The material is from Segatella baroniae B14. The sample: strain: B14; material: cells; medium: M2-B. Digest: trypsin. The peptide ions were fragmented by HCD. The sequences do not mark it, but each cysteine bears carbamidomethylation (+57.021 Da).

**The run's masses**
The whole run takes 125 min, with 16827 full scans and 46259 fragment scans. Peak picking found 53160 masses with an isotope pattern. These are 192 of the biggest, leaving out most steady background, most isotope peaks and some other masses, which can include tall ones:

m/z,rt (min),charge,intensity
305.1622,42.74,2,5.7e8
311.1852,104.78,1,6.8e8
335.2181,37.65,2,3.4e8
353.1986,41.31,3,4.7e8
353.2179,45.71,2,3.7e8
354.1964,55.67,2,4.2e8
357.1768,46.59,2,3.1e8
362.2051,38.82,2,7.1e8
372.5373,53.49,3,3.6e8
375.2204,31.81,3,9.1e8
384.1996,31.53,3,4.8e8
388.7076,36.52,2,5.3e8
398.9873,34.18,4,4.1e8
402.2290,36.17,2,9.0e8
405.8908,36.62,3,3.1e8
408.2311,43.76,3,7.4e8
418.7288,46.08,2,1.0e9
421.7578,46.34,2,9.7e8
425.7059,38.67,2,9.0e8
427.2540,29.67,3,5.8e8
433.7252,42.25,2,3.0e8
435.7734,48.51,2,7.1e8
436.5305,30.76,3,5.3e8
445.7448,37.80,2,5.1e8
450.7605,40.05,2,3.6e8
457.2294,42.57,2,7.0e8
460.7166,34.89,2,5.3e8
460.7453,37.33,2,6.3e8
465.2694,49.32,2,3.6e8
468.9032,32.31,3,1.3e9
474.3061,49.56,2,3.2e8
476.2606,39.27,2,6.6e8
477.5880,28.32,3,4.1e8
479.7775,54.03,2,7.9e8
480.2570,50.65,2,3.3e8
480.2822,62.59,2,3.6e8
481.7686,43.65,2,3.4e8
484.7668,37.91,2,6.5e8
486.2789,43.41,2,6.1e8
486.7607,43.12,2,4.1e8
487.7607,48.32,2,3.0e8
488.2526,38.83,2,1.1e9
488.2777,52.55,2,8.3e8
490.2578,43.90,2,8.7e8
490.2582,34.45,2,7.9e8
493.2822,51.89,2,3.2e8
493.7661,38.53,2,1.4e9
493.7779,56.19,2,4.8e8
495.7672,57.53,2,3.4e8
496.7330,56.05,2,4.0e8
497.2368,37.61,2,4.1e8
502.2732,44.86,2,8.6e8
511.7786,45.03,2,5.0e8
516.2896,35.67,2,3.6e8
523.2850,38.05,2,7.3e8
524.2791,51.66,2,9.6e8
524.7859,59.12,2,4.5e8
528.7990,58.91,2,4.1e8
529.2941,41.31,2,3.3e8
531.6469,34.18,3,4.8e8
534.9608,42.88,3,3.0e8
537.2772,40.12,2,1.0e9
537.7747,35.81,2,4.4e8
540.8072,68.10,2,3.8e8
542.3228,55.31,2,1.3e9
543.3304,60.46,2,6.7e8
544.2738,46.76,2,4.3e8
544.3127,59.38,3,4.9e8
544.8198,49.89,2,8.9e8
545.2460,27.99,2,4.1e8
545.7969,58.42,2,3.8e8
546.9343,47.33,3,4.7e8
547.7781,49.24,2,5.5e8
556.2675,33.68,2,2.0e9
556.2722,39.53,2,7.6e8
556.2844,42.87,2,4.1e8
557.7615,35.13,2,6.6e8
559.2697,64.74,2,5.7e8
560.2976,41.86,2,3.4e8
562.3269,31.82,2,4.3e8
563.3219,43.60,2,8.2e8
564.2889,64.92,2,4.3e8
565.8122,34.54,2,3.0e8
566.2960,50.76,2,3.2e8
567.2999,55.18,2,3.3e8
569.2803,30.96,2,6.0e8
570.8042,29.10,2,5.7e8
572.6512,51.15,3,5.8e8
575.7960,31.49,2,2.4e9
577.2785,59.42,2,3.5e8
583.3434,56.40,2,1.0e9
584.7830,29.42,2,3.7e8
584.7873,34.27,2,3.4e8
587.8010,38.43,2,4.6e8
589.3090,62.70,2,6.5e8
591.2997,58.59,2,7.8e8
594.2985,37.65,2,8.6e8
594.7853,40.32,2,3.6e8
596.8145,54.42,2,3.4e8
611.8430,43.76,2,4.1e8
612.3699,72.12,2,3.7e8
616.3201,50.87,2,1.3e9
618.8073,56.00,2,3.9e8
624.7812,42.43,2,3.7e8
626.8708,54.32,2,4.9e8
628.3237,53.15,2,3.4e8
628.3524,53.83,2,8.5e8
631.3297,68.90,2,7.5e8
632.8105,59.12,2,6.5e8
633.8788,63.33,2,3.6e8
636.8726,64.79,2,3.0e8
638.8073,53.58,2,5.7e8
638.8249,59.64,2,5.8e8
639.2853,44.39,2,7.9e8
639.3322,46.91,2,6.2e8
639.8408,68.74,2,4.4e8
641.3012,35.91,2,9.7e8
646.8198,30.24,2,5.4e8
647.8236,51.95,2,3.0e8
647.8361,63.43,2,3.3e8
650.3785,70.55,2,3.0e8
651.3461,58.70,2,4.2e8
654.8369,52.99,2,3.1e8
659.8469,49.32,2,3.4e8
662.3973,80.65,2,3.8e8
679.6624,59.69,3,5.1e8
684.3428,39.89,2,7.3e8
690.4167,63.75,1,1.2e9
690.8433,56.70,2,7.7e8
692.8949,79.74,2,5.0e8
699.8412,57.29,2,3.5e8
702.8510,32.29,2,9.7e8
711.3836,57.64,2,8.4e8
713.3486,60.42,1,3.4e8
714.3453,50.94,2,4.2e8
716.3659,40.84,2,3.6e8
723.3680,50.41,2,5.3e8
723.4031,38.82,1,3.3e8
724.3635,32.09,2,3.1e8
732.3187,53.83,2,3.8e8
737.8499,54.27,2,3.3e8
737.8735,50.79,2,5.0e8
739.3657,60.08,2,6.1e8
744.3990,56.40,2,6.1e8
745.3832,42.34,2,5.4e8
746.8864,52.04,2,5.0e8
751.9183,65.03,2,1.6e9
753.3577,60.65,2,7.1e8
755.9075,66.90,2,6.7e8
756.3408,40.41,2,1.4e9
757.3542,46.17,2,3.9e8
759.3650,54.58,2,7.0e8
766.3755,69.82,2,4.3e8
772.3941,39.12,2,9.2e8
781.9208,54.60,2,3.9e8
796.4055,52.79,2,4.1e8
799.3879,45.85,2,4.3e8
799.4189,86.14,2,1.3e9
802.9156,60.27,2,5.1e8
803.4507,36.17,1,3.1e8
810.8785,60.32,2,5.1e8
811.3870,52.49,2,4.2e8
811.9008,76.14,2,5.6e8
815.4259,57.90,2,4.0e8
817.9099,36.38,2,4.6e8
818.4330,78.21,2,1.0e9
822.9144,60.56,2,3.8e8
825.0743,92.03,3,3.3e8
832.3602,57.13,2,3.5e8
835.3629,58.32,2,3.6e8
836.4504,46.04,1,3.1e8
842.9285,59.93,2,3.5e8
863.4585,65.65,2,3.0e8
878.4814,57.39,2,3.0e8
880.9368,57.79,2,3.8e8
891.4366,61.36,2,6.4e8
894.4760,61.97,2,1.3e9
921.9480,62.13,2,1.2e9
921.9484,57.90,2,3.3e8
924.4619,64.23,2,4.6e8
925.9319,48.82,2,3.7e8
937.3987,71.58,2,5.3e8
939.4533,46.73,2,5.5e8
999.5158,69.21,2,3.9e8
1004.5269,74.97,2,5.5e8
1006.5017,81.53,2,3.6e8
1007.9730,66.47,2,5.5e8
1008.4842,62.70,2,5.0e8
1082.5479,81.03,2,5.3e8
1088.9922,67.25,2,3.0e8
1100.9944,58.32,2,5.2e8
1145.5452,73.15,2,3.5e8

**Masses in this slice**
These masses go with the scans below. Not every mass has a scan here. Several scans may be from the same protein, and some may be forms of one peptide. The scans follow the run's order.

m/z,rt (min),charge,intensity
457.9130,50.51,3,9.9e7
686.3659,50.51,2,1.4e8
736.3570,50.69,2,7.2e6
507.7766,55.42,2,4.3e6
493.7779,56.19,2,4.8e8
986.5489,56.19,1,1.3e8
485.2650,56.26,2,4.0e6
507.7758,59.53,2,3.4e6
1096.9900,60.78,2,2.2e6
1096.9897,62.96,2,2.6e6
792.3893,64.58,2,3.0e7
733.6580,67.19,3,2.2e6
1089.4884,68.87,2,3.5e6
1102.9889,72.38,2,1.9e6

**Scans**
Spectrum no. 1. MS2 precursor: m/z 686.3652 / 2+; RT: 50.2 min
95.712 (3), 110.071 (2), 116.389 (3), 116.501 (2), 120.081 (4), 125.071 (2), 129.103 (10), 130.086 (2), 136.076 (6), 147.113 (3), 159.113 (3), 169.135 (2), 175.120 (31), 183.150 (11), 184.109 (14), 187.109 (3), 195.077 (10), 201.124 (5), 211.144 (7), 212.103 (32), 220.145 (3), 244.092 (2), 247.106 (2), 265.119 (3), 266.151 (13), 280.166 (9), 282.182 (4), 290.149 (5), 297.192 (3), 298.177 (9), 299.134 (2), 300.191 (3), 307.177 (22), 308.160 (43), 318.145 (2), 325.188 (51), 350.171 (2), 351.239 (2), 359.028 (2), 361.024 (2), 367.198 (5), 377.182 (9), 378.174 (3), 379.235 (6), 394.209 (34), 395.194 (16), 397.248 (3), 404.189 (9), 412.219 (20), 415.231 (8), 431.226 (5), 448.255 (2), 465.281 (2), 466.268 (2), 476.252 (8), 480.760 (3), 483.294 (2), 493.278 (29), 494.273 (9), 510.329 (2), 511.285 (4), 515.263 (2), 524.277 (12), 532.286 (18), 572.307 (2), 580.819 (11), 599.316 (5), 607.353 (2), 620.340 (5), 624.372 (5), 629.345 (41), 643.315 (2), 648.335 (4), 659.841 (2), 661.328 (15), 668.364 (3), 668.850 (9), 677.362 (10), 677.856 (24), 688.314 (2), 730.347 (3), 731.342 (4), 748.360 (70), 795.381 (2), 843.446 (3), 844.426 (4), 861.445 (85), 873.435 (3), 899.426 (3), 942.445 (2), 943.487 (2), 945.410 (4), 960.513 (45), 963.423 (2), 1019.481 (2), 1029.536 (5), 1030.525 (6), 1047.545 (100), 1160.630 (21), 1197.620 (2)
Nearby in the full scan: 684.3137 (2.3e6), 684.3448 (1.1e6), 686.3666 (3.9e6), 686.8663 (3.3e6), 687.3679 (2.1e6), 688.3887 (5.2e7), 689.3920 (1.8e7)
Best candidate: NPLSVLSEKNDR
Confidence: confident, 99%
From: Outer membrane protein (PBR_0332, D8DXY3, Segatella baroniae)
Explained peaks: int. SV-CO = 159.113; y1 = 175.120; int. PL-CO = 183.150; a2 = 184.109; int. SV = 187.109; b2-NH3 = 195.077; int. LS = 201.124; int. PL = 211.144; b2 = 212.103; int. PLS-H2O = 280.166; int. LSV-H2O = 282.182; y2 = 290.149; a3 = 297.192; int. PLS = 298.177; int. LSV = 300.191; b3-H2O = 307.177; b3-NH3 = 308.160; b3 = 325.188; b4-H2O = 394.209; b4-NH3 = 395.194; int. PLSV = 397.248; y3 = 404.189; b4 = 412.219; y7 2+ = 431.226; y8 2+ = 480.760; a5 = 483.294; b5-H2O = 493.278; int. PLSVL = 510.329; b5 = 511.285; y4-NH3 = 515.263; y9 2+ = 524.277; y4 = 532.286; y10-NH3 2+ = 572.307; y10 2+ = 580.819; b11 2+ = 599.316; b6-NH3 = 607.353; y11-H2O 2+ = 620.340; b6 = 624.372; y11 2+ = 629.345; y5-H2O = 643.315; y5 = 661.328; precursor-H2O 2+ = 677.362; precursor-NH3 2+ = 677.856; y6-H2O = 730.347; y6 = 748.360; y7-NH3 = 844.426; y7 = 861.445; y8-NH3 = 943.487; y8 = 960.513; y9-H2O = 1029.536; y9-NH3 = 1030.525; y9 = 1047.545; y10 = 1160.630; b11 = 1197.620

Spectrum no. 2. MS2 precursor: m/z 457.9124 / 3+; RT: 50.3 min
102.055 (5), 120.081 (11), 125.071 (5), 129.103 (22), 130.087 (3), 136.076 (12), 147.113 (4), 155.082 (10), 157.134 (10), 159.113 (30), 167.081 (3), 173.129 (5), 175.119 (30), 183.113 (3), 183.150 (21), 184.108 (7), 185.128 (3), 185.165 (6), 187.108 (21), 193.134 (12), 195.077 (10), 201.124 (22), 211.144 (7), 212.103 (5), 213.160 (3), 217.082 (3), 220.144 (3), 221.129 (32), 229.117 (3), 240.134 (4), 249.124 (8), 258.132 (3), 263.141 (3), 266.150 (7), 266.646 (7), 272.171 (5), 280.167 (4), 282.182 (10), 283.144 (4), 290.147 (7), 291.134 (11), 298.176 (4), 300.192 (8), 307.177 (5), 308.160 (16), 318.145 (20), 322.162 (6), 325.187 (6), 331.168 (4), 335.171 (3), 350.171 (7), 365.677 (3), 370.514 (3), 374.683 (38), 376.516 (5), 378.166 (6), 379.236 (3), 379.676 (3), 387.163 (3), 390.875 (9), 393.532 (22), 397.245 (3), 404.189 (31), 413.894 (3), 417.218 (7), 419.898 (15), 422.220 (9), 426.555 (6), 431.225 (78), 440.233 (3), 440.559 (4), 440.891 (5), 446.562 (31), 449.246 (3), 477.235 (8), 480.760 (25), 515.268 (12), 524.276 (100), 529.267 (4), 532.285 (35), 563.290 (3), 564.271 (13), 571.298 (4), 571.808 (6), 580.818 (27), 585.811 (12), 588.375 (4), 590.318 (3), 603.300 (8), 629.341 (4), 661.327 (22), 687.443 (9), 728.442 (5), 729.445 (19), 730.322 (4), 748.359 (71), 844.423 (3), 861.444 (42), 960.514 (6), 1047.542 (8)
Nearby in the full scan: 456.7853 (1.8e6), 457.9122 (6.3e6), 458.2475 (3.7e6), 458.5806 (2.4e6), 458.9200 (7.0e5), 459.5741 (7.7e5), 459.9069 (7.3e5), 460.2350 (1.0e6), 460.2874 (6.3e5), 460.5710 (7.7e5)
Same neutral mass as scan 1, in a different charge state and at about the same time. Shared peaks include scan 1's y7, y7 2+, y8, y8 2+, y9, y9 2+, y10 2+ and y11 2+.
Best candidate: NPLSVLSEKNDR
Confidence: confident, 99%
From: Outer membrane protein (PBR_0332, D8DXY3, Segatella baroniae)
Explained peaks: imm(E) = 102.055; int. SV-CO = 159.113; int. LS-CO = 173.129; y1 = 175.119; int. LS-H2O = 183.113; int. PL-CO = 183.150; a2 = 184.108; int. VL-CO = 185.165; int. SV = 187.108; b2-NH3 = 195.077; int. LS = 201.124; int. PL = 211.144; b2 = 212.103; int. VL = 213.160; int. SE = 217.082; y4-NH3 2+ = 258.132; y4 2+ = 266.646; int. PLS-H2O = 280.167; int. LSV-H2O = 282.182; y2 = 290.147; int. PLS = 298.176; int. LSV = 300.192; b3-H2O = 307.177; b3-NH3 = 308.160; y5-H2O 2+ = 322.162; b3 = 325.187; y5 2+ = 331.168; y6-H2O 2+ = 365.677; y6 2+ = 374.683; y3-NH3 = 387.163; int. PLSV = 397.245; y3 = 404.189; y11 3+ = 419.898; y7-H2O 2+ = 422.220; y7 2+ = 431.225; y8 2+ = 480.760; y9-H2O 2+ = 515.268; y9 2+ = 524.276; y4 = 532.285; y10-H2O 2+ = 571.808; y10 2+ = 580.818; y11 2+ = 629.341; y5 = 661.327; y6 = 748.359; y7-NH3 = 844.423; y7 = 861.444; y8 = 960.514; y9 = 1047.542

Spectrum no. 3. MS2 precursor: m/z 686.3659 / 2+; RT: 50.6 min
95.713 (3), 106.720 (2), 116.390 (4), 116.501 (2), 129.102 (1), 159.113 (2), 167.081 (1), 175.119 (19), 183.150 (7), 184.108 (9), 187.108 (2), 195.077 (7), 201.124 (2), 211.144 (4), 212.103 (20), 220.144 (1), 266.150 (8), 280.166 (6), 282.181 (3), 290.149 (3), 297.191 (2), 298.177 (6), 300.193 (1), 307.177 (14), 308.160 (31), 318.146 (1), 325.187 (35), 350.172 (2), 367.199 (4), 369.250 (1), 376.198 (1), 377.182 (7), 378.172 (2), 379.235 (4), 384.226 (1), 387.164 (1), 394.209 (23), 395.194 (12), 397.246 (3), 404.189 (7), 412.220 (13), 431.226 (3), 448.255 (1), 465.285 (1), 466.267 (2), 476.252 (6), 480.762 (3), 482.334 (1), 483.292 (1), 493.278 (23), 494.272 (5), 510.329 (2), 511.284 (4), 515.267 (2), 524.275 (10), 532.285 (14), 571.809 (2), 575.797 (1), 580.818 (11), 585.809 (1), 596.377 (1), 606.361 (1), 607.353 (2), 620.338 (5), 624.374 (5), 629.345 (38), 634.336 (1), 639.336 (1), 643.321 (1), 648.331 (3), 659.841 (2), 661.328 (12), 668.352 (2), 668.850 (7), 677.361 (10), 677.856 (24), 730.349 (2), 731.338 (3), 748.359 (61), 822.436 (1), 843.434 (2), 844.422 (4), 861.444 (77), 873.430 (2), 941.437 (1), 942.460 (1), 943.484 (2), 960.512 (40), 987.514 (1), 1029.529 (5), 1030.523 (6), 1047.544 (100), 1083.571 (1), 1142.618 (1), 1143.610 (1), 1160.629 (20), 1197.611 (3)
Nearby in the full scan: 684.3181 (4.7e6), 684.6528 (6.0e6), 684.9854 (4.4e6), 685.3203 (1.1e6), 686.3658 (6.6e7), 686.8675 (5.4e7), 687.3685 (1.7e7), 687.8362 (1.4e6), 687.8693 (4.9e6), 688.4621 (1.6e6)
The same precursor as scan 1 and at about the same time. Shared peaks include scan 1's y7 2+, y8, y8 2+, y9, y9 2+, y10, y10 2+ and y11 2+.
Best candidate: NPLSVLSEKNDR
Confidence: confident, 99%
From: Outer membrane protein (PBR_0332, D8DXY3, Segatella baroniae)
Explained peaks: int. SV-CO = 159.113; y1 = 175.119; int. PL-CO = 183.150; a2 = 184.108; int. SV = 187.108; b2-NH3 = 195.077; int. LS = 201.124; int. PL = 211.144; b2 = 212.103; int. PLS-H2O = 280.166; int. LSV-H2O = 282.181; y2 = 290.149; a3 = 297.191; int. PLS = 298.177; int. LSV = 300.193; b3-H2O = 307.177; b3-NH3 = 308.160; b3 = 325.187; a4 = 384.226; y3-NH3 = 387.164; b4-H2O = 394.209; b4-NH3 = 395.194; int. PLSV = 397.246; y3 = 404.189; b4 = 412.220; y7 2+ = 431.226; y8 2+ = 480.762; a5 = 483.292; b5-H2O = 493.278; int. PLSVL = 510.329; b5 = 511.284; y9 2+ = 524.275; y4 = 532.285; y10-H2O 2+ = 571.809; y10 2+ = 580.818; a6 = 596.377; b6-H2O = 606.361; y11-H2O 2+ = 620.338; b6 = 624.374; y11 2+ = 629.345; y5-H2O = 643.321; y5 = 661.328; precursor-H2O 2+ = 677.361; precursor-NH3 2+ = 677.856; y6-H2O = 730.349; y6-NH3 = 731.338; y6 = 748.359; b8-H2O = 822.436; y7-H2O = 843.434; y7-NH3 = 844.422; y7 = 861.444; y8-NH3 = 943.484; y8 = 960.512; y9-H2O = 1029.529; y9-NH3 = 1030.523; y9 = 1047.544; y10-H2O = 1142.618; y10-NH3 = 1143.610; y10 = 1160.629; b11 = 1197.611

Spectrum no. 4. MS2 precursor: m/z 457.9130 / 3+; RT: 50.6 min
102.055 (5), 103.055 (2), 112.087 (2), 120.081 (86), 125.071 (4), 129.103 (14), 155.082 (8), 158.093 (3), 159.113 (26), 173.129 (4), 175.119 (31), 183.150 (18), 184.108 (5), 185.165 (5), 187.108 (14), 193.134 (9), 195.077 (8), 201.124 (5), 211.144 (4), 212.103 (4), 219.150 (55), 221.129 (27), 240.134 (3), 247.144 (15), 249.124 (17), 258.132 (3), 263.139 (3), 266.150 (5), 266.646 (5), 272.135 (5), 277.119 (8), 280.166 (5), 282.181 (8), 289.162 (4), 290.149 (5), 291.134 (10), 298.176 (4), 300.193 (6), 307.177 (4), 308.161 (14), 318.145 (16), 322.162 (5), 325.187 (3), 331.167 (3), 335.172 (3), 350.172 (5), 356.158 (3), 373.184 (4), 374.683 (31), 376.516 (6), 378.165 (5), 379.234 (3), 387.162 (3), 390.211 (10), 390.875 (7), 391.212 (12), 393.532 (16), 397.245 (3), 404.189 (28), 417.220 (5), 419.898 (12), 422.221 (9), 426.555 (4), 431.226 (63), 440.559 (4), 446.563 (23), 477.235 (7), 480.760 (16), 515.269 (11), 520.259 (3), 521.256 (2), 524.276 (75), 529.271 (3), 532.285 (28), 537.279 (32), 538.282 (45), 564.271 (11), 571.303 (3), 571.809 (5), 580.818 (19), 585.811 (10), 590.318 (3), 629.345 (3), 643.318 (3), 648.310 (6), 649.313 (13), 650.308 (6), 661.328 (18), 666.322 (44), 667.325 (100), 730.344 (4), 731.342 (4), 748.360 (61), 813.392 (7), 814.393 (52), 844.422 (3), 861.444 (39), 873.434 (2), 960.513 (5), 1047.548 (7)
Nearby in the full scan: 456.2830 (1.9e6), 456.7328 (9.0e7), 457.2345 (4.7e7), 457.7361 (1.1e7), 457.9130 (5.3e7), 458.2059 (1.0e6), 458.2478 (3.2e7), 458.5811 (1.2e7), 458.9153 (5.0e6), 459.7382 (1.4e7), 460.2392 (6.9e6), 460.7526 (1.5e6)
Same neutral mass as scan 3, at another charge and at about the same time. Shared peaks include scan 3's y7, y7 2+, y8, y8 2+, y9, y9 2+, y10 2+ and y11 2+.
Best candidate: NPLSVLSEKNDR
Confidence: confident, 99%
From: Outer membrane protein (PBR_0332, D8DXY3, Segatella baroniae)
Explained peaks: imm(E) = 102.055; imm(R-NH3) = 112.087; y1-NH3 = 158.093; y1 = 175.119; a2 = 184.108; b2-NH3 = 195.077; b2 = 212.103; y4-NH3 2+ = 258.132; y4 2+ = 266.646; y2-H2O = 272.135; int. PLS-H2O = 280.166; int. LSV-H2O = 282.181; y2 = 290.149; int. PLS = 298.176; int. LSV = 300.193; b3-H2O = 307.177; b3-NH3 = 308.161; y5-H2O 2+ = 322.162; b3 = 325.187; y5 2+ = 331.167; y6 2+ = 374.683; y3-NH3 = 387.162; int. PLSV = 397.245; y3 = 404.189; y11 3+ = 419.898; y7-H2O 2+ = 422.221; y7 2+ = 431.226; y8 2+ = 480.760; y9-H2O 2+ = 515.269; y9 2+ = 524.276; y4 = 532.285; y10-H2O 2+ = 571.809; y10 2+ = 580.818; y11 2+ = 629.345; y5-H2O = 643.318; y5 = 661.328; y6-H2O = 730.344; y6 = 748.360; y7-NH3 = 844.422; y7 = 861.444; y8 = 960.513; y9 = 1047.548
Probable second peptide in the scan: VFEFTNR, charge 2, m/z 456.73; its peaks: b2 = 247.144; y2 = 289.162; y3 = 390.211; y4 = 537.279; y5 = 666.322; y6 = 813.392

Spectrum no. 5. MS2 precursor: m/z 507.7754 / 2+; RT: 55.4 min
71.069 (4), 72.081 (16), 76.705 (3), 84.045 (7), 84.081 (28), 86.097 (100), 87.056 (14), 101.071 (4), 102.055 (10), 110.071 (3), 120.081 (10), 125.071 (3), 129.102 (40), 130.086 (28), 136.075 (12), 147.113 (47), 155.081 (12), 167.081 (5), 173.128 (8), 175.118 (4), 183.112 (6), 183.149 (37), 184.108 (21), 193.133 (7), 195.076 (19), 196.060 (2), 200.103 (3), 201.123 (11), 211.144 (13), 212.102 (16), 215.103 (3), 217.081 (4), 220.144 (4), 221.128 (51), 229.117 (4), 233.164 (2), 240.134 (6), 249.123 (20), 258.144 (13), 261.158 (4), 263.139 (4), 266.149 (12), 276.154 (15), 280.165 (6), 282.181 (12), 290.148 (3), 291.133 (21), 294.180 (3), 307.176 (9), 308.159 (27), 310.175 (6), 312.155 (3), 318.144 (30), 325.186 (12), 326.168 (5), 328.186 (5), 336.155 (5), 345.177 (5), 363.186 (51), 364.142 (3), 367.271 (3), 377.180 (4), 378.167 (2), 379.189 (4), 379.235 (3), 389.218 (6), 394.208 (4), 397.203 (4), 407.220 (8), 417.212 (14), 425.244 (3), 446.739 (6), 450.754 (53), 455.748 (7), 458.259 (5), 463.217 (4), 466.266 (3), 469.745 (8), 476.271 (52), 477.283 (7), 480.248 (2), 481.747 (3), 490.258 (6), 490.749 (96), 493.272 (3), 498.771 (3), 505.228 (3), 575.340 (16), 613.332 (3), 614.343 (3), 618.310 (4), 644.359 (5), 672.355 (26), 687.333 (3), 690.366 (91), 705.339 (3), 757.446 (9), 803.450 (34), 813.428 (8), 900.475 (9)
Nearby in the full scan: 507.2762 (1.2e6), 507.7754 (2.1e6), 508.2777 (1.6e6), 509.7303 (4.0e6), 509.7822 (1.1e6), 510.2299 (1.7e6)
Relative to scan 2, the neutral mass is about 357.18 Da lighter. The peaks in common include that scan's b2 and b3. Shifted by that mass, divided by the ion's charge: that scan's y9 to 690.366 (y6 here), y11 2+ to 450.754 (y8 2+ here).
Best candidate: NPLS[Formyl]VLSEK
Confidence: probable, 90%
From: Outer membrane protein (PBR_0332, D8DXY3, Segatella baroniae)
Explained peaks: imm(V) = 72.081; imm(E-H2O) = 84.045; imm(K-NH3) = 84.081; imm(L/I) = 86.097; a1 = 87.056; imm(E) = 102.055; y1-H2O = 129.102; y1-NH3 = 130.086; y1 = 147.113; int. LS-CO = 173.128; int. LS-H2O = 183.112; int. PL-CO = 183.149; a2 = 184.108; b2-NH3 = 195.076; int. LS = 201.123; int. PL = 211.144; b2 = 212.102; int. S[Formyl]V = 215.103; int. SE = 217.081; int. LS[Formyl] = 229.117; y2-H2O = 258.144; y2 = 276.154; b3-H2O = 307.176; b3-NH3 = 308.159; int. LS[Formyl]V-H2O = 310.175; b3 = 325.186; int. PLS[Formyl] = 326.168; int. LS[Formyl]V = 328.186; y3-H2O = 345.177; y3 = 363.186; y8 2+ = 450.754; y4-H2O = 458.259; y4 = 476.271; precursor-H2O 2+ = 498.771; y5 = 575.340; y6-H2O = 672.355; y6 = 690.366; y7 = 803.450

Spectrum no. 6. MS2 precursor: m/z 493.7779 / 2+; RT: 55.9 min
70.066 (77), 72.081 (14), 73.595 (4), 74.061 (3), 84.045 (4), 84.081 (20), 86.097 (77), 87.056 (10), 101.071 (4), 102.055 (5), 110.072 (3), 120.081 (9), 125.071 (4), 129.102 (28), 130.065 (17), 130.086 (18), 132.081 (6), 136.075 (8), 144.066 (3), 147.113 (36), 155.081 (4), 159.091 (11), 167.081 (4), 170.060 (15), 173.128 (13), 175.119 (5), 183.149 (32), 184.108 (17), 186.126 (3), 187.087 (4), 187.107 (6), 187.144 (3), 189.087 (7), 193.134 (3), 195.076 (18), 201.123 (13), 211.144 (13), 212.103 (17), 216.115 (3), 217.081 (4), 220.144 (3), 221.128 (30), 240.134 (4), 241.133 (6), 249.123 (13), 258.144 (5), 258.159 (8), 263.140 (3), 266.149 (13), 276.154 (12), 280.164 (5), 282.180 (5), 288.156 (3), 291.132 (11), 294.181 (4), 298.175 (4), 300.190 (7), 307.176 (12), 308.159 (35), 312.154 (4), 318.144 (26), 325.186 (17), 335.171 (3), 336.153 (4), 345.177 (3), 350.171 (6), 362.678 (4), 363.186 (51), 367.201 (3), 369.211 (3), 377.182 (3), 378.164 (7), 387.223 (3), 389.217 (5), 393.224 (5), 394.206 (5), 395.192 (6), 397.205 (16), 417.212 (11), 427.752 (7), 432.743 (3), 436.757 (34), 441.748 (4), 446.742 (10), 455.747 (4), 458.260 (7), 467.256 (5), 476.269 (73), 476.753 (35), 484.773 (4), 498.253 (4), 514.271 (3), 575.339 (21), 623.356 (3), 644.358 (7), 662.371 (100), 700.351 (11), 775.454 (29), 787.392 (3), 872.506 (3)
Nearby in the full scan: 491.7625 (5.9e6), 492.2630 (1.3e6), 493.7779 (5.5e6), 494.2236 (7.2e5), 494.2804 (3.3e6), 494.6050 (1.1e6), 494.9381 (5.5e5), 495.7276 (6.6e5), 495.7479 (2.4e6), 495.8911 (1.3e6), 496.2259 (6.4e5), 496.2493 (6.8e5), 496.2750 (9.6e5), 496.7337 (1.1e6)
Compared with scan 5, the neutral mass is about 28.00 Da lighter. Recurring here: that scan's b2, b3, y1, y2, y3, y4 and y5. Shifted by that mass, divided by the ion's charge: that scan's y6 to 662.371, y7 to 775.454, y8 2+ to 436.757.
Best candidate: NPLSVLSEK
Confidence: confident, 99%
From: Outer membrane protein (PBR_0332, D8DXY3, Segatella baroniae)
Explained peaks: imm(P) = 70.066; imm(V) = 72.081; imm(E-H2O) = 84.045; imm(K-NH3) = 84.081; imm(L/I) = 86.097; a1 = 87.056; imm(E) = 102.055; y1-H2O = 129.102; y1-NH3 = 130.086; y1 = 147.113; int. LS-CO = 173.128; int. PL-CO = 183.149; a2 = 184.108; int. SV = 187.107; int. SE-CO = 189.087; b2-NH3 = 195.076; int. LS = 201.123; int. PL = 211.144; b2 = 212.103; int. SE = 217.081; y2-H2O = 258.144; y2 = 276.154; int. PLS-H2O = 280.164; int. LSV-H2O = 282.180; int. PLS = 298.175; int. LSV = 300.190; b3-H2O = 307.176; b3-NH3 = 308.159; b3 = 325.186; y3-H2O = 345.177; y3 = 363.186; int. SVLS = 387.223; b4-H2O = 394.206; b4-NH3 = 395.192; y8-H2O 2+ = 427.752; y8 2+ = 436.757; y4-H2O = 458.260; y4 = 476.269; precursor-H2O 2+ = 484.773; y5 = 575.339; y6-H2O = 644.358; y6 = 662.371; y7 = 775.454; y8 = 872.506

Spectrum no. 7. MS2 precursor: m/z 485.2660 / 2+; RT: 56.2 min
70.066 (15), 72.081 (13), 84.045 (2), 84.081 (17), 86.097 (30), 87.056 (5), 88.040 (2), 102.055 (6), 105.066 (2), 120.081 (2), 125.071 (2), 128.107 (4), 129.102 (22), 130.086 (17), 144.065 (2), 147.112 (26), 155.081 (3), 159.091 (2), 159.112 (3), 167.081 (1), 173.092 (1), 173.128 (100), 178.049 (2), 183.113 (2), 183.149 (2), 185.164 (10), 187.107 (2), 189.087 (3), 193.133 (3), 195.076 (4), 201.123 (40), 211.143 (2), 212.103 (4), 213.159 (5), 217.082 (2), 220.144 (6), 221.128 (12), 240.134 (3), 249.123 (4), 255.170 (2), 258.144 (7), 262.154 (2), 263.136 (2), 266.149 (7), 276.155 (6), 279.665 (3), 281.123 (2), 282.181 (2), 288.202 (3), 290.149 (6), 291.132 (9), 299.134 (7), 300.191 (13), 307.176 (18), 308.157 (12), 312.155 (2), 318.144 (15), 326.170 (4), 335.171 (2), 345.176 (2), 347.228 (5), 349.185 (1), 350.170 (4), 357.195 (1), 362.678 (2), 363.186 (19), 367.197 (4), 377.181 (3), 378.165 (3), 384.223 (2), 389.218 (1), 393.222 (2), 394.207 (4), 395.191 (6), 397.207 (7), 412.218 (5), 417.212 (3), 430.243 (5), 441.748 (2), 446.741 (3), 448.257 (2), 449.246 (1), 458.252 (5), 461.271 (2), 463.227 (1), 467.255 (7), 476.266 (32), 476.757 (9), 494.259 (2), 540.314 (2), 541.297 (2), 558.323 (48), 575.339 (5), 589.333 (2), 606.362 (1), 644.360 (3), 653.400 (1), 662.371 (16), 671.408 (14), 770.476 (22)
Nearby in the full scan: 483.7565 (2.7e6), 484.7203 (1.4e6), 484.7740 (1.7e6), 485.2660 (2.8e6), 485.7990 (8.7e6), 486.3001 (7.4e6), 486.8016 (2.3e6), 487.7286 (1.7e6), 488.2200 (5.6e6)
Best candidate: no reliable match

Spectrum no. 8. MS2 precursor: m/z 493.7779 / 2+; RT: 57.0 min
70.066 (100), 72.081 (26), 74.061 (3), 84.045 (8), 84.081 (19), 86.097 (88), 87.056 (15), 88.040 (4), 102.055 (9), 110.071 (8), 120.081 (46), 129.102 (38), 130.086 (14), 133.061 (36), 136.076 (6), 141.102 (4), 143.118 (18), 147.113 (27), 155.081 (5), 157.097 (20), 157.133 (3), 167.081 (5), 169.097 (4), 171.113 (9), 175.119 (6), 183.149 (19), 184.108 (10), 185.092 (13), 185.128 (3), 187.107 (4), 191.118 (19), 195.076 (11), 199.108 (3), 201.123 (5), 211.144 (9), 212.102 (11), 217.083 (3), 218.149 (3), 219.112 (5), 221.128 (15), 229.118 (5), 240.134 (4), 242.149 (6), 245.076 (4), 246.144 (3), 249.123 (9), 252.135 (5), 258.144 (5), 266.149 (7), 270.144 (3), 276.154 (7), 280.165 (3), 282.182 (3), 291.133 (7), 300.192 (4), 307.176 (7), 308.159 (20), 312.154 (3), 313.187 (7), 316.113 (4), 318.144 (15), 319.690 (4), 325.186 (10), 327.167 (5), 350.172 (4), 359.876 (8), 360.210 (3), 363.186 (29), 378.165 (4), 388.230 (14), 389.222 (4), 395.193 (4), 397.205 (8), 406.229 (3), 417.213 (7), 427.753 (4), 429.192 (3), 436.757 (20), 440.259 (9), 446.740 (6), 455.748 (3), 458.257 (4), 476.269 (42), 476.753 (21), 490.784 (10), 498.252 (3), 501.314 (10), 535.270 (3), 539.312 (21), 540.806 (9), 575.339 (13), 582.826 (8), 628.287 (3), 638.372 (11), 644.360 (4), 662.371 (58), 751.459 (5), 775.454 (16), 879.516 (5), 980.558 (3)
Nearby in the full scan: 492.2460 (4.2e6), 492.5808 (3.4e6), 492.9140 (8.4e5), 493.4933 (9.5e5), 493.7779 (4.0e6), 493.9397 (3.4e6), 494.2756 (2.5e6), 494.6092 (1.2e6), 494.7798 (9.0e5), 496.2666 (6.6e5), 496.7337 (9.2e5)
The same precursor as scan 6. The peaks in common include scan 6's y1, y2, y3, y4, y5, y6, y7 and y8 2+.
Best candidate: NPLSVLSEK
Confidence: confident, 99%
From: Outer membrane protein (PBR_0332, D8DXY3, Segatella baroniae)
Explained peaks: imm(P) = 70.066; imm(V) = 72.081; imm(E-H2O) = 84.045; imm(K-NH3) = 84.081; imm(L/I) = 86.097; a1 = 87.056; imm(E) = 102.055; y1-H2O = 129.102; y1-NH3 = 130.086; y1 = 147.113; int. SV-H2O = 169.097; int. PL-CO = 183.149; a2 = 184.108; int. SV = 187.107; b2-NH3 = 195.076; int. LS = 201.123; int. PL = 211.144; b2 = 212.102; int. SE = 217.083; y2-H2O = 258.144; y2 = 276.154; int. LSV-H2O = 282.182; int. LSV = 300.192; b3-H2O = 307.176; b3-NH3 = 308.159; b3 = 325.186; y3 = 363.186; y7 2+ = 388.230; b4-NH3 = 395.193; y8-H2O 2+ = 427.753; y8 2+ = 436.757; y4-H2O = 458.257; y4 = 476.269; y5 = 575.339; y6-H2O = 644.360; y6 = 662.371; y7 = 775.454
Probable second peptide in the scan: FAPSPTGALHIGGVR, charge 3, m/z 493.94; its peaks: y1 = 175.119; b2 = 219.112; y5 = 501.314; y6 = 638.372; y7 = 751.459; y9 = 879.516; y10 = 980.558

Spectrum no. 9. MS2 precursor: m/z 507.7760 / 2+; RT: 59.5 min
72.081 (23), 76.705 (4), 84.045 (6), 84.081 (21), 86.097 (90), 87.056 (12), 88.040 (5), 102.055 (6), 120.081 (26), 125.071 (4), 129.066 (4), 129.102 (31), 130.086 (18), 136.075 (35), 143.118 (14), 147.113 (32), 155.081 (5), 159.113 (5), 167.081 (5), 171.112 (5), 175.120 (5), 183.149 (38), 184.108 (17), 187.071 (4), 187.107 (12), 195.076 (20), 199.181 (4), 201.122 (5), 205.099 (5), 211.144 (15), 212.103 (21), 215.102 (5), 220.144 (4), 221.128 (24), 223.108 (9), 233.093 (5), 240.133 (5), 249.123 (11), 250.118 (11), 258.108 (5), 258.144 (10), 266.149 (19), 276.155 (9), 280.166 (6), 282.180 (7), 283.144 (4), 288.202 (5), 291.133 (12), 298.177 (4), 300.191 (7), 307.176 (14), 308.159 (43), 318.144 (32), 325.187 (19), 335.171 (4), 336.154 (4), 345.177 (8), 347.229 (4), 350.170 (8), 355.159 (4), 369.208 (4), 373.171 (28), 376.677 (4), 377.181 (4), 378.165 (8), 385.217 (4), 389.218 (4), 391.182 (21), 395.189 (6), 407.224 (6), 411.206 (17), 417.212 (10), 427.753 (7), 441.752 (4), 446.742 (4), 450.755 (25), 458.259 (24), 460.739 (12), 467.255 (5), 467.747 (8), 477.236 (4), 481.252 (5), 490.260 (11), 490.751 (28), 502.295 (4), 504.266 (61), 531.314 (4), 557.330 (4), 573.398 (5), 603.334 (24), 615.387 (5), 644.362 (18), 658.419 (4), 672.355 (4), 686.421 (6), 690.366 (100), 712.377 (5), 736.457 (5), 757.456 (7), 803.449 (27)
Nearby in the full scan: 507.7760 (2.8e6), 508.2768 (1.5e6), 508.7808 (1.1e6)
The same precursor as scan 5, but 4 min later. A modification may sit on another residue here, which would move the fragments between the two sites. Recurring here: that scan's b2, b3, y1, y2, y6, y7 and y8 2+.
Best candidate: NPLSVLS[Formyl]EK
Confidence: probable, 90%
From: Outer membrane protein (PBR_0332, D8DXY3, Segatella baroniae)
Explained peaks: imm(V) = 72.081; imm(E-H2O) = 84.045; imm(K-NH3) = 84.081; imm(L/I) = 86.097; a1 = 87.056; imm(E) = 102.055; y1-H2O = 129.102; y1-NH3 = 130.086; y1 = 147.113; int. SV-CO = 159.113; int. PL-CO = 183.149; a2 = 184.108; int. SV = 187.107; b2-NH3 = 195.076; int. LS = 201.122; int. PL = 211.144; b2 = 212.103; y2-H2O = 258.144; y2 = 276.155; int. PLS-H2O = 280.166; int. LSV-H2O = 282.180; int. PLS = 298.177; int. LSV = 300.191; b3-H2O = 307.176; b3-NH3 = 308.159; b3 = 325.187; y3-H2O = 373.171; y3 = 391.182; b4-NH3 = 395.189; y8-H2O 2+ = 441.752; y8 2+ = 450.755; y4 = 504.266; y5 = 603.334; y6-H2O = 672.355; y6 = 690.366; y7 = 803.449

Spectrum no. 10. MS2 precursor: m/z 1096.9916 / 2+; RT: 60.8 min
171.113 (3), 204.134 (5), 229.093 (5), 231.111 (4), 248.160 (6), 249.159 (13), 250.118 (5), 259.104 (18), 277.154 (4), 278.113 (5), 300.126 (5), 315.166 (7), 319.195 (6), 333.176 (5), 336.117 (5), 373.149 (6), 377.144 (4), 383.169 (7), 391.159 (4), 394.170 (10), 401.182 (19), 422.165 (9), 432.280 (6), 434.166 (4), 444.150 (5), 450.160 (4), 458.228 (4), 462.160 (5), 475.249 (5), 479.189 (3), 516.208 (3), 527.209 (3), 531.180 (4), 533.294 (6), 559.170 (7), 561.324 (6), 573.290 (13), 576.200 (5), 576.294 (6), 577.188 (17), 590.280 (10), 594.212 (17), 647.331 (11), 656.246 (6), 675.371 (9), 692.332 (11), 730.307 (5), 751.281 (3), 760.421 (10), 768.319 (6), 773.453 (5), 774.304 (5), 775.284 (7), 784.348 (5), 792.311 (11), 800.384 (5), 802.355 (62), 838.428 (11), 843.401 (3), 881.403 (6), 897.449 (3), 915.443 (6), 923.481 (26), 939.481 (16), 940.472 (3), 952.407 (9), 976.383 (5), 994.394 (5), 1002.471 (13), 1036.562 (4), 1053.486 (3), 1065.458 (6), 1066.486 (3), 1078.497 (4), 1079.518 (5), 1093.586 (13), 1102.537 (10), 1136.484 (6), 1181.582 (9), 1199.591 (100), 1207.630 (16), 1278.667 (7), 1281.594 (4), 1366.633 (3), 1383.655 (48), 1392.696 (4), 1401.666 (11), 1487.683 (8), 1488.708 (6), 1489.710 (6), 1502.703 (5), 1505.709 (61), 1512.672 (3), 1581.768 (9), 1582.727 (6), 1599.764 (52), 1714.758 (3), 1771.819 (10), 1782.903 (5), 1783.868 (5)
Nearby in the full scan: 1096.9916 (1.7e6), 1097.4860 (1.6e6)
Best candidate: SGNYGDPTW[Oxidation]PYTYNELATK
Confidence: probable, 90%
From: Outer membrane protein (PBR_0332, D8DXY3, Segatella baroniae)
Explained peaks: a3 = 231.111; y2 = 248.160; int. NY-CO = 250.118; b3 = 259.104; int. NY = 278.113; y3 = 319.195; int. YGD = 336.117; int. PTW[Oxidation]-H2O = 383.169; a4 = 394.170; int. PTW[Oxidation] = 401.182; b4 = 422.165; y4 = 432.280; int. NYGD = 450.160; b5-NH3 = 462.160; b5 = 479.189; int. DPTW[Oxidation] = 516.208; y5 = 561.324; b6-H2O = 576.200; b6-NH3 = 577.188; b6 = 594.212; y6 = 675.371; y11-H2O 2+ = 692.332; int. PYTYNE = 768.319; b8-H2O = 774.304; b8-NH3 = 775.284; b8 = 792.311; y13 2+ = 800.384; y7 = 838.428; y8 = 939.481; b9-H2O = 976.383; b9 = 994.394; y18 2+ = 1053.486; y9 = 1102.537; y10-H2O = 1181.582; y10 = 1199.591; y11-H2O = 1383.655; y11 = 1401.666; y12 = 1502.703; y13-H2O = 1581.768; y13-NH3 = 1582.727; y13 = 1599.764; y15 = 1771.819

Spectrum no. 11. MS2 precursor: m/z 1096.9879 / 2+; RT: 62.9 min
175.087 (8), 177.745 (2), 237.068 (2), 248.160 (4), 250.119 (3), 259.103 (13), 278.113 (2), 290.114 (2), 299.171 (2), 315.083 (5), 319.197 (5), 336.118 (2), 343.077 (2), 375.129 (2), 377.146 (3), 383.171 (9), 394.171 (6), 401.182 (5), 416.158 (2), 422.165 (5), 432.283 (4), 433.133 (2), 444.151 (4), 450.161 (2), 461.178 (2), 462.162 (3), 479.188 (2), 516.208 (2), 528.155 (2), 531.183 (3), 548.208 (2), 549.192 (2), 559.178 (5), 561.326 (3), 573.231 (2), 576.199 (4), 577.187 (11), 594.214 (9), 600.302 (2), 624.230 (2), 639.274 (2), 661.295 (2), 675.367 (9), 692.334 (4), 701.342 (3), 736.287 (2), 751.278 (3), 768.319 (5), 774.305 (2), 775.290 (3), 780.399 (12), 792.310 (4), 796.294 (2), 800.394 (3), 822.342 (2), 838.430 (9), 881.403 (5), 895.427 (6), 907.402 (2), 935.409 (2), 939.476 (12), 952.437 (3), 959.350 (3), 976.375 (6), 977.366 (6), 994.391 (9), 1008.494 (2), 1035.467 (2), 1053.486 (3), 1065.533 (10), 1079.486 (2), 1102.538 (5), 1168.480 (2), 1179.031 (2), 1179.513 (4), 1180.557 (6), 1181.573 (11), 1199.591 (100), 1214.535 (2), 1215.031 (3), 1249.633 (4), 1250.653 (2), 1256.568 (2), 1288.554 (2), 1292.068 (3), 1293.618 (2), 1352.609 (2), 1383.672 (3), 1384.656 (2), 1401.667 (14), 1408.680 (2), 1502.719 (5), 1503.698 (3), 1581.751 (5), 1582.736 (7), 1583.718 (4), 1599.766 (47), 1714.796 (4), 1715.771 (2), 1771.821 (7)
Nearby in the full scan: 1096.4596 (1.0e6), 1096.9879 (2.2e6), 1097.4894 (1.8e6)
The same precursor as scan 10, but 2 min later. Recurring here: scan 10's y9, y10, y11, y12, y13, y13 2+, y15 and y18 2+.
Best candidate: SGNYGDPTW[Oxidation]PYTYNELATK
Confidence: probable, 90%
From: Outer membrane protein (PBR_0332, D8DXY3, Segatella baroniae)
Explained peaks: y2 = 248.160; int. NY-CO = 250.119; b3 = 259.103; int. NY = 278.113; y3 = 319.197; int. YGD = 336.118; int. PTW[Oxidation]-H2O = 383.171; a4 = 394.171; int. PTW[Oxidation] = 401.182; b4 = 422.165; y4 = 432.283; int. NYGD = 450.161; b5-H2O = 461.178; b5-NH3 = 462.162; b5 = 479.188; int. DPTW[Oxidation] = 516.208; y5 = 561.326; b6-H2O = 576.199; b6-NH3 = 577.187; b6 = 594.214; y10 2+ = 600.302; int. PYTYN = 639.274; int. PTW[Oxidation]PY = 661.295; y6 = 675.367; y11-H2O 2+ = 692.334; y11 2+ = 701.342; int. PYTYNE = 768.319; b8-H2O = 774.305; b8-NH3 = 775.290; b8 = 792.310; y13 2+ = 800.394; y7 = 838.430; y8 = 939.476; b9-H2O = 976.375; b9-NH3 = 977.366; b9 = 994.391; y18 2+ = 1053.486; y9 = 1102.538; y10-H2O = 1181.573; y10 = 1199.591; y11-H2O = 1383.672; y11-NH3 = 1384.656; y11 = 1401.667; y12 = 1502.719; y13-H2O = 1581.751; y13-NH3 = 1582.736; y13 = 1599.766; y14 = 1714.796; y15 = 1771.821

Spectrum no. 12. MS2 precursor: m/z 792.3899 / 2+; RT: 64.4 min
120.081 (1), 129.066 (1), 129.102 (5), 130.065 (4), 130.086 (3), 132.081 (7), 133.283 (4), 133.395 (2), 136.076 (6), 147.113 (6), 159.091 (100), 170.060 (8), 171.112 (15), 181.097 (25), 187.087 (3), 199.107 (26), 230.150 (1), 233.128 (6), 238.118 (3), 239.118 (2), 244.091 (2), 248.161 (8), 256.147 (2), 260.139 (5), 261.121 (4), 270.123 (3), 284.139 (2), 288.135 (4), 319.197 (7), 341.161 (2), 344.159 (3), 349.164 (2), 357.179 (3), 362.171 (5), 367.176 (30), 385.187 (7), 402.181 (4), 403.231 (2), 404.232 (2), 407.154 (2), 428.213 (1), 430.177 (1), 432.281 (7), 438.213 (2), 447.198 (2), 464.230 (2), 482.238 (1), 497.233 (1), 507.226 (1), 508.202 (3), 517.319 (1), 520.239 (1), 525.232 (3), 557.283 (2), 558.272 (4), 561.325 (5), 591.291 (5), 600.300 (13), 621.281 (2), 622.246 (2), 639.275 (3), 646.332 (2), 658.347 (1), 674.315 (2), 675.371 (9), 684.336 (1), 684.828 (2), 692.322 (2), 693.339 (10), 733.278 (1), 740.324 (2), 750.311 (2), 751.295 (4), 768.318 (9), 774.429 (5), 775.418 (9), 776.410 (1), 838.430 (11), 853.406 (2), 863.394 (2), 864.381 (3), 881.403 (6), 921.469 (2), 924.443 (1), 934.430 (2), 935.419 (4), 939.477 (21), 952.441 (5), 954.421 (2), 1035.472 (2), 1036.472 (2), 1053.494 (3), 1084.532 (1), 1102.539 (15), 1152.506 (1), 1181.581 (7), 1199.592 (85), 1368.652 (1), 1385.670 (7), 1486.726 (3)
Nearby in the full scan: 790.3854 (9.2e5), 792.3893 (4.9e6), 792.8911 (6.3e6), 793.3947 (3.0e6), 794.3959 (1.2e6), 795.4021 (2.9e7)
Relative to scan 11, the neutral mass is about 609.20 Da lighter. The peaks in common include that scan's y4, y5, y6, y7, y8, y9, y10 and y10 2+. Moved by the same mass: that scan's b9 to 385.187 (b3 here).
Best candidate: PTWPYTYNELATK
Confidence: confident, 99%
From: Outer membrane protein (PBR_0332, D8DXY3, Segatella baroniae)
Explained peaks: y1-H2O = 129.102; y1-NH3 = 130.086; imm(Y) = 136.076; y1 = 147.113; imm(W) = 159.091; a2 = 171.112; b2-H2O = 181.097; b2 = 199.107; y2-H2O = 230.150; int. PY-CO = 233.128; int. NE = 244.091; y2 = 248.161; int. TW-CO = 260.139; int. PY = 261.121; int. TW-H2O = 270.123; int. WP = 284.139; int. TW = 288.135; y3 = 319.197; int. PYT-H2O = 344.159; int. NEL = 357.179; int. PYT = 362.171; b3-H2O = 367.176; b3 = 385.187; int. YNE = 407.154; int. NELA = 428.213; y4 = 432.281; b4-H2O = 464.230; b4 = 482.238; int. TYNE = 508.202; int. YNEL = 520.239; int. PYTY = 525.232; y5 = 561.325; y10-H2O 2+ = 591.291; y10 2+ = 600.300; int. PYTYN = 639.275; y6 = 675.371; y11-H2O 2+ = 684.336; y11-NH3 2+ = 684.828; y11 2+ = 693.339; int. PYTYNE = 768.318; y7 = 838.430; y8-H2O = 921.469; y8 = 939.477; y9-H2O = 1084.532; y9 = 1102.539; b9 = 1152.506; y10-H2O = 1181.581; y10 = 1199.592; y11-NH3 = 1368.652; y11 = 1385.670; y12 = 1486.726

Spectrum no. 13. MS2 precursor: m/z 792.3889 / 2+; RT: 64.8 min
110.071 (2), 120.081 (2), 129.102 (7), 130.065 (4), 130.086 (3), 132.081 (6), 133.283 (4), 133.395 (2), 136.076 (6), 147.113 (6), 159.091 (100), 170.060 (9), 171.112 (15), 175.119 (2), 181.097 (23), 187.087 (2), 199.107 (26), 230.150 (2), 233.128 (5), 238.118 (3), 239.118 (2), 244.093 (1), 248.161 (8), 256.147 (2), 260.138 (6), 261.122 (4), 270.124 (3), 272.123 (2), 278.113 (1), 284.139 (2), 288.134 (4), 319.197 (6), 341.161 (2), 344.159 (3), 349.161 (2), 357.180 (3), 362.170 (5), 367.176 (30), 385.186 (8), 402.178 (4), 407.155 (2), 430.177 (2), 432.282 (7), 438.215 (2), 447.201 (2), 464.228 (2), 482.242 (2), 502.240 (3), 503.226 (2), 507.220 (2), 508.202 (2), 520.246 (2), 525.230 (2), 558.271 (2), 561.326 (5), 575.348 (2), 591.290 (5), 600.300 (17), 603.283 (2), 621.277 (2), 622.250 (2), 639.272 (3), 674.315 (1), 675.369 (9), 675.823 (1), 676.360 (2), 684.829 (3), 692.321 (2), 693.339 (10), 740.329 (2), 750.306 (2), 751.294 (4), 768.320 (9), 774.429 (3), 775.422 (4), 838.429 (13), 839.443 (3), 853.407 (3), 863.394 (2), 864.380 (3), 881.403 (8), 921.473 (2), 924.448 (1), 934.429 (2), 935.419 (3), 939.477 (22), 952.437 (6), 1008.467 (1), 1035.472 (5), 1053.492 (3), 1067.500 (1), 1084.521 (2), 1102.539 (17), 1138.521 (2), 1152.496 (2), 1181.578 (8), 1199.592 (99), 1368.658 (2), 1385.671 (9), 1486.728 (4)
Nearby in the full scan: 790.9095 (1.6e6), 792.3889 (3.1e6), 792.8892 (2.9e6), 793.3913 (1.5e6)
Same precursor as scan 12 and at about the same time. Shared peaks include that scan's y7, y8, y9, y10, y10 2+, y11, y11 2+ and y12.
Best candidate: PTWPYTYNELATK
Confidence: confident, 99%
From: Outer membrane protein (PBR_0332, D8DXY3, Segatella baroniae)
Explained peaks: y1-H2O = 129.102; y1-NH3 = 130.086; imm(Y) = 136.076; y1 = 147.113; imm(W) = 159.091; a2 = 171.112; b2-H2O = 181.097; b2 = 199.107; y2-H2O = 230.150; int. PY-CO = 233.128; int. NE = 244.093; y2 = 248.161; int. TW-CO = 260.138; int. PY = 261.122; int. TW-H2O = 270.124; int. YN = 278.113; int. WP = 284.139; int. TW = 288.134; y3 = 319.197; int. PYT-H2O = 344.159; int. PYT = 362.170; b3-H2O = 367.176; b3 = 385.186; int. YNE = 407.155; y4 = 432.282; int. WPY = 447.201; b4-H2O = 464.228; b4 = 482.242; int. TYNE = 508.202; int. PYTY = 525.230; y5 = 561.326; y10-H2O 2+ = 591.290; y10 2+ = 600.300; int. PYTYN = 639.272; y6 = 675.369; y11-NH3 2+ = 684.829; y11 2+ = 693.339; int. PYTYNE = 768.320; y7 = 838.429; y8-H2O = 921.473; y8 = 939.477; y9-H2O = 1084.521; y9 = 1102.539; b9 = 1152.496; y10-H2O = 1181.578; y10 = 1199.592; y11 = 1385.671; y12 = 1486.728

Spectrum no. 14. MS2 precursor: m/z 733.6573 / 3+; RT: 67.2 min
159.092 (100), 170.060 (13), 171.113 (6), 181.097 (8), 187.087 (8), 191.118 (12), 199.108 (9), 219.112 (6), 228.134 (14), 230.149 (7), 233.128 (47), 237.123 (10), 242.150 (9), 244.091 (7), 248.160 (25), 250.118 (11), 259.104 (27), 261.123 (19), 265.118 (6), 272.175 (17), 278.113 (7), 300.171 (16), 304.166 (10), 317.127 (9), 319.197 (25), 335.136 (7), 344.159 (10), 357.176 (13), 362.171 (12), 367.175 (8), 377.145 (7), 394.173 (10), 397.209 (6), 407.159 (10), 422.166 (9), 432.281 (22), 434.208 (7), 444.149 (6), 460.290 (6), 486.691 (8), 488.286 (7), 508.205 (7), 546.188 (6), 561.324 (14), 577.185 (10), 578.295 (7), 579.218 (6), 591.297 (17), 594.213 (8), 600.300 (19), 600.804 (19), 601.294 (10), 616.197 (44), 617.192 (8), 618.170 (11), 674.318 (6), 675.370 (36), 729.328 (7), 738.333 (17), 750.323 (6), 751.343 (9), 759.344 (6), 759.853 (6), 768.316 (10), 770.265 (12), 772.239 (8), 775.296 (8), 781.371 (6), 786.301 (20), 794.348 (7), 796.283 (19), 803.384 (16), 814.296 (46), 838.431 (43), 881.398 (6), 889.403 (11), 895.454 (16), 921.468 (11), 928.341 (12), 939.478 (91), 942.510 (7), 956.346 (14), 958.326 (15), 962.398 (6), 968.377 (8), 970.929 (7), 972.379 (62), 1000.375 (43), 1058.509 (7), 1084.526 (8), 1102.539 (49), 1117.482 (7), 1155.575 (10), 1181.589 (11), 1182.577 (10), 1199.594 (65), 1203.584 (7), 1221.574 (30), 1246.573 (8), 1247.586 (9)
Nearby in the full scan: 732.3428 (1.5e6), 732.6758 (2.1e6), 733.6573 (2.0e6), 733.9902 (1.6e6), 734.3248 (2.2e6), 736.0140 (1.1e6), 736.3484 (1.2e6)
Relative to scan 10, this peptide measures about 5.98 Da heavier. Shared peaks include that scan's y3, y4, y5, y6, y7, y8, y9 and y10. Moved by the same mass: scan 10's b9 to 1000.375.
Best candidate: SGNYGDPTWPYTYNELATK + a sodium ion in place of a proton (+21.982 Da) (site open)
Confidence: probable, 90%
From: Outer membrane protein (PBR_0332, D8DXY3, Segatella baroniae)
Explained peaks: imm(W) = 159.092; int. PT-CO = 171.113; int. PT-H2O = 181.097; int. PT = 199.108; y2-H2O = 230.149; int. PY-CO = 233.128; int. YT-CO = 237.123; int. NE = 244.091; y2 = 248.160; int. NY-CO = 250.118; b3 = 259.104; int. PY = 261.123; int. YT = 265.118; int. NY = 278.113; y3 = 319.197; int. GNY = 335.136; int. PYT-H2O = 344.159; int. NEL = 357.176; int. PYT = 362.171; a4 = 394.173; int. YNE = 407.159; b4 = 422.166; y4 = 432.281; int. TYNE = 508.205; y5 = 561.324; y10-H2O 2+ = 591.297; y10 2+ = 600.300; y10 2+ M+1 = 600.804; b6 = 616.197; y6 = 675.370; int. PYTYNE = 768.316; a8 = 786.301; b8-H2O = 796.283; b8 = 814.296; y7 = 838.431; y15 2+ = 889.403; y8-H2O = 921.468; y8 = 939.478; y16 2+ = 970.929; a9 = 972.379; b9 = 1000.375; y9-H2O = 1084.526; y9 = 1102.539; y10-H2O = 1181.589; y10-NH3 = 1182.577; y10 = 1199.594

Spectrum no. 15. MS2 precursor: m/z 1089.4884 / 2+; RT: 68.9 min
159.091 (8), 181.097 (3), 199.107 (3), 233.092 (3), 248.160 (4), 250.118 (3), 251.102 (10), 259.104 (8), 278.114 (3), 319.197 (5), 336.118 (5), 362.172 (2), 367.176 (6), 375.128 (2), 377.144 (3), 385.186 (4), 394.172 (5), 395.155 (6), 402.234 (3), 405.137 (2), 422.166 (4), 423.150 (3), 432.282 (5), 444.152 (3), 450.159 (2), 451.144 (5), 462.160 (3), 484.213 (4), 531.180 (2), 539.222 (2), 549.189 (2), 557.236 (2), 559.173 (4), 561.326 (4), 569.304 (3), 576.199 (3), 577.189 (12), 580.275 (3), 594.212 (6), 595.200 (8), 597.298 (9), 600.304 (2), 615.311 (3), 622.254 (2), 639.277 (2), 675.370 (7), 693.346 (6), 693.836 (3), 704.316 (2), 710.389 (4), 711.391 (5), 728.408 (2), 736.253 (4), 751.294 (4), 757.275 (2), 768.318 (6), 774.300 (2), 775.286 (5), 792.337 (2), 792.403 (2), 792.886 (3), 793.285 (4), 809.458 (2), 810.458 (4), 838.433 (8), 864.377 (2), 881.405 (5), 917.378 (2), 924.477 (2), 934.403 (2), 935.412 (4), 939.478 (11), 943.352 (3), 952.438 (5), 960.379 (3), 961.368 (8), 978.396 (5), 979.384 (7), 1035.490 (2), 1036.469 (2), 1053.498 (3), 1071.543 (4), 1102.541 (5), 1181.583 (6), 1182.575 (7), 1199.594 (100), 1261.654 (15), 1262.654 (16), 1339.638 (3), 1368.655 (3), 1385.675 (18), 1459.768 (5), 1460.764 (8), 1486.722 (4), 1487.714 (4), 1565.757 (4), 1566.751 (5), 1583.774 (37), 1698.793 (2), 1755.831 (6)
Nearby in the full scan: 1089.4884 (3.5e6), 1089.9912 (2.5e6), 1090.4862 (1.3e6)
Best candidate: SGNYGDPTWPYTYNELATK as its M+1 isotope
Confidence: likely, 75%
Other contenders: SGN[Deamidated]YGDPTWPYTYNELATK (unlikely, 10%); another sequence or form (unlikely, 15%)
A deamidated peptide is hard to tell from a heavier isotope of the unmodified one.
From: Outer membrane protein (PBR_0332, D8DXY3, Segatella baroniae)
Explained peaks (best match): imm(W) = 159.091; int. PT-H2O = 181.097; int. PT = 199.107; y2 = 248.160; int. NY-CO = 250.118; b3 = 259.104; int. NY = 278.114; y3 = 319.197; int. YGD = 336.118; int. PYT = 362.172; int. PTW-H2O = 367.176; int. PTW = 385.186; a4 = 394.172; b4-NH3 = 405.137; b4 = 422.166; y4 = 432.282; int. NYGD = 450.159; b5-NH3 = 462.160; y5 = 561.326; b6-H2O = 576.199; b6-NH3 = 577.189; b6 = 594.212; y10 2+ = 600.304; int. PYTYN = 639.277; y6 = 675.370; y11 2+ = 693.346; int. PYTYNE = 768.318; b8-H2O = 774.300; b8-NH3 = 775.286; y7 = 838.433; y8 = 939.478; b9-H2O = 960.379; b9-NH3 = 961.368; b9 = 978.396; y18-H2O 2+ = 1036.469; y9 = 1102.541; y10-H2O = 1181.583; y10-NH3 = 1182.575; y10 = 1199.594; y11-NH3 = 1368.655; y11 = 1385.675; y12 = 1486.722; y12 M+1 = 1487.714; y13-H2O = 1565.757; y13-NH3 = 1566.751; y13 = 1583.774; y14 = 1698.793; y15 = 1755.831

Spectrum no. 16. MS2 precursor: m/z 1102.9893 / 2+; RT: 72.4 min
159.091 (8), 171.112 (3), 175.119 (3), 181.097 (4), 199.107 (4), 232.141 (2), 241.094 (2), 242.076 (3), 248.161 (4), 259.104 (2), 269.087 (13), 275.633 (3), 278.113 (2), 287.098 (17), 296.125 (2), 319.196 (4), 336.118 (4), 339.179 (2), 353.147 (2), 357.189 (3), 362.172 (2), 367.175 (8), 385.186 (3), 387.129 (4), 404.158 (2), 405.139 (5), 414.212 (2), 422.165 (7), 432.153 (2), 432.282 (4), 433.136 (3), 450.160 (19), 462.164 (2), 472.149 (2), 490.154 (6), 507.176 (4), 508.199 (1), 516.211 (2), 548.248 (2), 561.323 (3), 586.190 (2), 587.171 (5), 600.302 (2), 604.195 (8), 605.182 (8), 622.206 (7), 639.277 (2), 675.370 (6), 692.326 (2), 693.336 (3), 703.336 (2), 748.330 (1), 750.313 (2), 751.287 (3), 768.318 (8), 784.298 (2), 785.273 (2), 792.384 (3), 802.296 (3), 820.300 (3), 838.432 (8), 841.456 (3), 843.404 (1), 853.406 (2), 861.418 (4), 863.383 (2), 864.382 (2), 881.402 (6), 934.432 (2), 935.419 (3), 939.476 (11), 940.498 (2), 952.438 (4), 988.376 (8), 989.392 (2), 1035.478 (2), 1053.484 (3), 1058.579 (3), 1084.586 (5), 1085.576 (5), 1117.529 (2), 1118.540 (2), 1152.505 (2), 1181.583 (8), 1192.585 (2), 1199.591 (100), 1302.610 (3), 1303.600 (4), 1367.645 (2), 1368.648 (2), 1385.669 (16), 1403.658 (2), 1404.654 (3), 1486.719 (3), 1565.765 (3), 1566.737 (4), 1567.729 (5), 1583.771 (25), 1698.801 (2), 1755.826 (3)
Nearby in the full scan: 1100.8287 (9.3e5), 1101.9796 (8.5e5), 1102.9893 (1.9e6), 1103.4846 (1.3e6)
Relative to scan 14, this peptide measures about 6.01 Da heavier. Shared peaks include that scan's y3, y4, y5, y6, y7, y8, y10 and y10 2+. Moved by the same mass: that scan's b6 to 622.206, b8 to 820.300.
Best candidate: S[Formyl]GNYGDPTWPYTYNELATK
Confidence: likely, 65%
Other contenders: [Formyl]-SGNYGDPTWPYTYNELATK (unlikely, 15%); another sequence or form (unlikely, 20%)
The site of the modification is ambiguous.
From: Outer membrane protein (PBR_0332, D8DXY3, Segatella baroniae)
Explained peaks (best match): imm(W) = 159.091; int. PT-CO = 171.112; int. PT-H2O = 181.097; int. PT = 199.107; y2 = 248.161; a3 = 259.104; b3-H2O = 269.087; int. NY = 278.113; b3 = 287.098; y3 = 319.196; int. YGD = 336.118; int. PYT = 362.172; int. PTW-H2O = 367.175; int. PTW = 385.186; a4 = 422.165; b4-H2O = 432.153; y4 = 432.282; b4-NH3 = 433.136; b4 = 450.160; b5-NH3 = 490.154; b5 = 507.176; int. TYNE = 508.199; int. TWPY = 548.248; y5 = 561.323; y10 2+ = 600.302; b6-H2O = 604.195; b6-NH3 = 605.182; b6 = 622.206; int. PYTYN = 639.277; y6 = 675.370; y11 2+ = 693.336; int. PYTYNE = 768.318; y13 2+ = 792.384; b8-H2O = 802.296; b8 = 820.300; y7 = 838.432; y8 = 939.476; b9-H2O = 988.376; y10-H2O = 1181.583; y10 = 1199.591; y11-H2O = 1367.645; y11-NH3 = 1368.648; y11 = 1385.669; y12 = 1486.719; y13-H2O = 1565.765; y13-NH3 = 1566.737; y13-NH3 M+1 = 1567.729; y13 = 1583.771; y14 = 1698.801; y15 = 1755.826

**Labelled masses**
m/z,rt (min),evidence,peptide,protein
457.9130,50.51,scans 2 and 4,NPLSVLSEKNDR,Outer membrane protein (D8DXY3)
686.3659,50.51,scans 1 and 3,NPLSVLSEKNDR,Outer membrane protein (D8DXY3)
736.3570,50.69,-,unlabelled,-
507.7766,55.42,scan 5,NPLS[Formyl]VLSEK,Outer membrane protein (D8DXY3)
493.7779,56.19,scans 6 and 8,NPLSVLSEK,Outer membrane protein (D8DXY3)
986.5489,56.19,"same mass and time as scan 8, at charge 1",NPLSVLSEK,Outer membrane protein (D8DXY3)
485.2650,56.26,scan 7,unlabelled,-
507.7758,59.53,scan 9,NPLSVLS[Formyl]EK,Outer membrane protein (D8DXY3)
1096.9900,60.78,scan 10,SGNYGDPTW[Oxidation]PYTYNELATK,Outer membrane protein (D8DXY3)
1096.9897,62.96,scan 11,SGNYGDPTW[Oxidation]PYTYNELATK,Outer membrane protein (D8DXY3)
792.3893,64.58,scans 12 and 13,PTWPYTYNELATK,Outer membrane protein (D8DXY3)
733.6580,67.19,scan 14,SGNYGDPTWPYTYNELATK with a sodium ion in place of a proton (+21.982 Da); the site is not settled,Outer membrane protein (D8DXY3)
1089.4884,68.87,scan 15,SGNYGDPTWPYTYNELATK as its M+1 isotope (uncertain),Outer membrane protein (D8DXY3)
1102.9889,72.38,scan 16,S[Formyl]GNYGDPTWPYTYNELATK (site uncertain),Outer membrane protein (D8DXY3)

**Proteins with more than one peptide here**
- Scans 1, 2, 3, 4, 5, 6, 8, 9, 10, 11, 12, 13, 14, 15 and 16: 4 peptides of Outer membrane protein (PBR_0332, D8DXY3, Segatella baroniae). These scans cover residues 423-453 of its 1030 residues.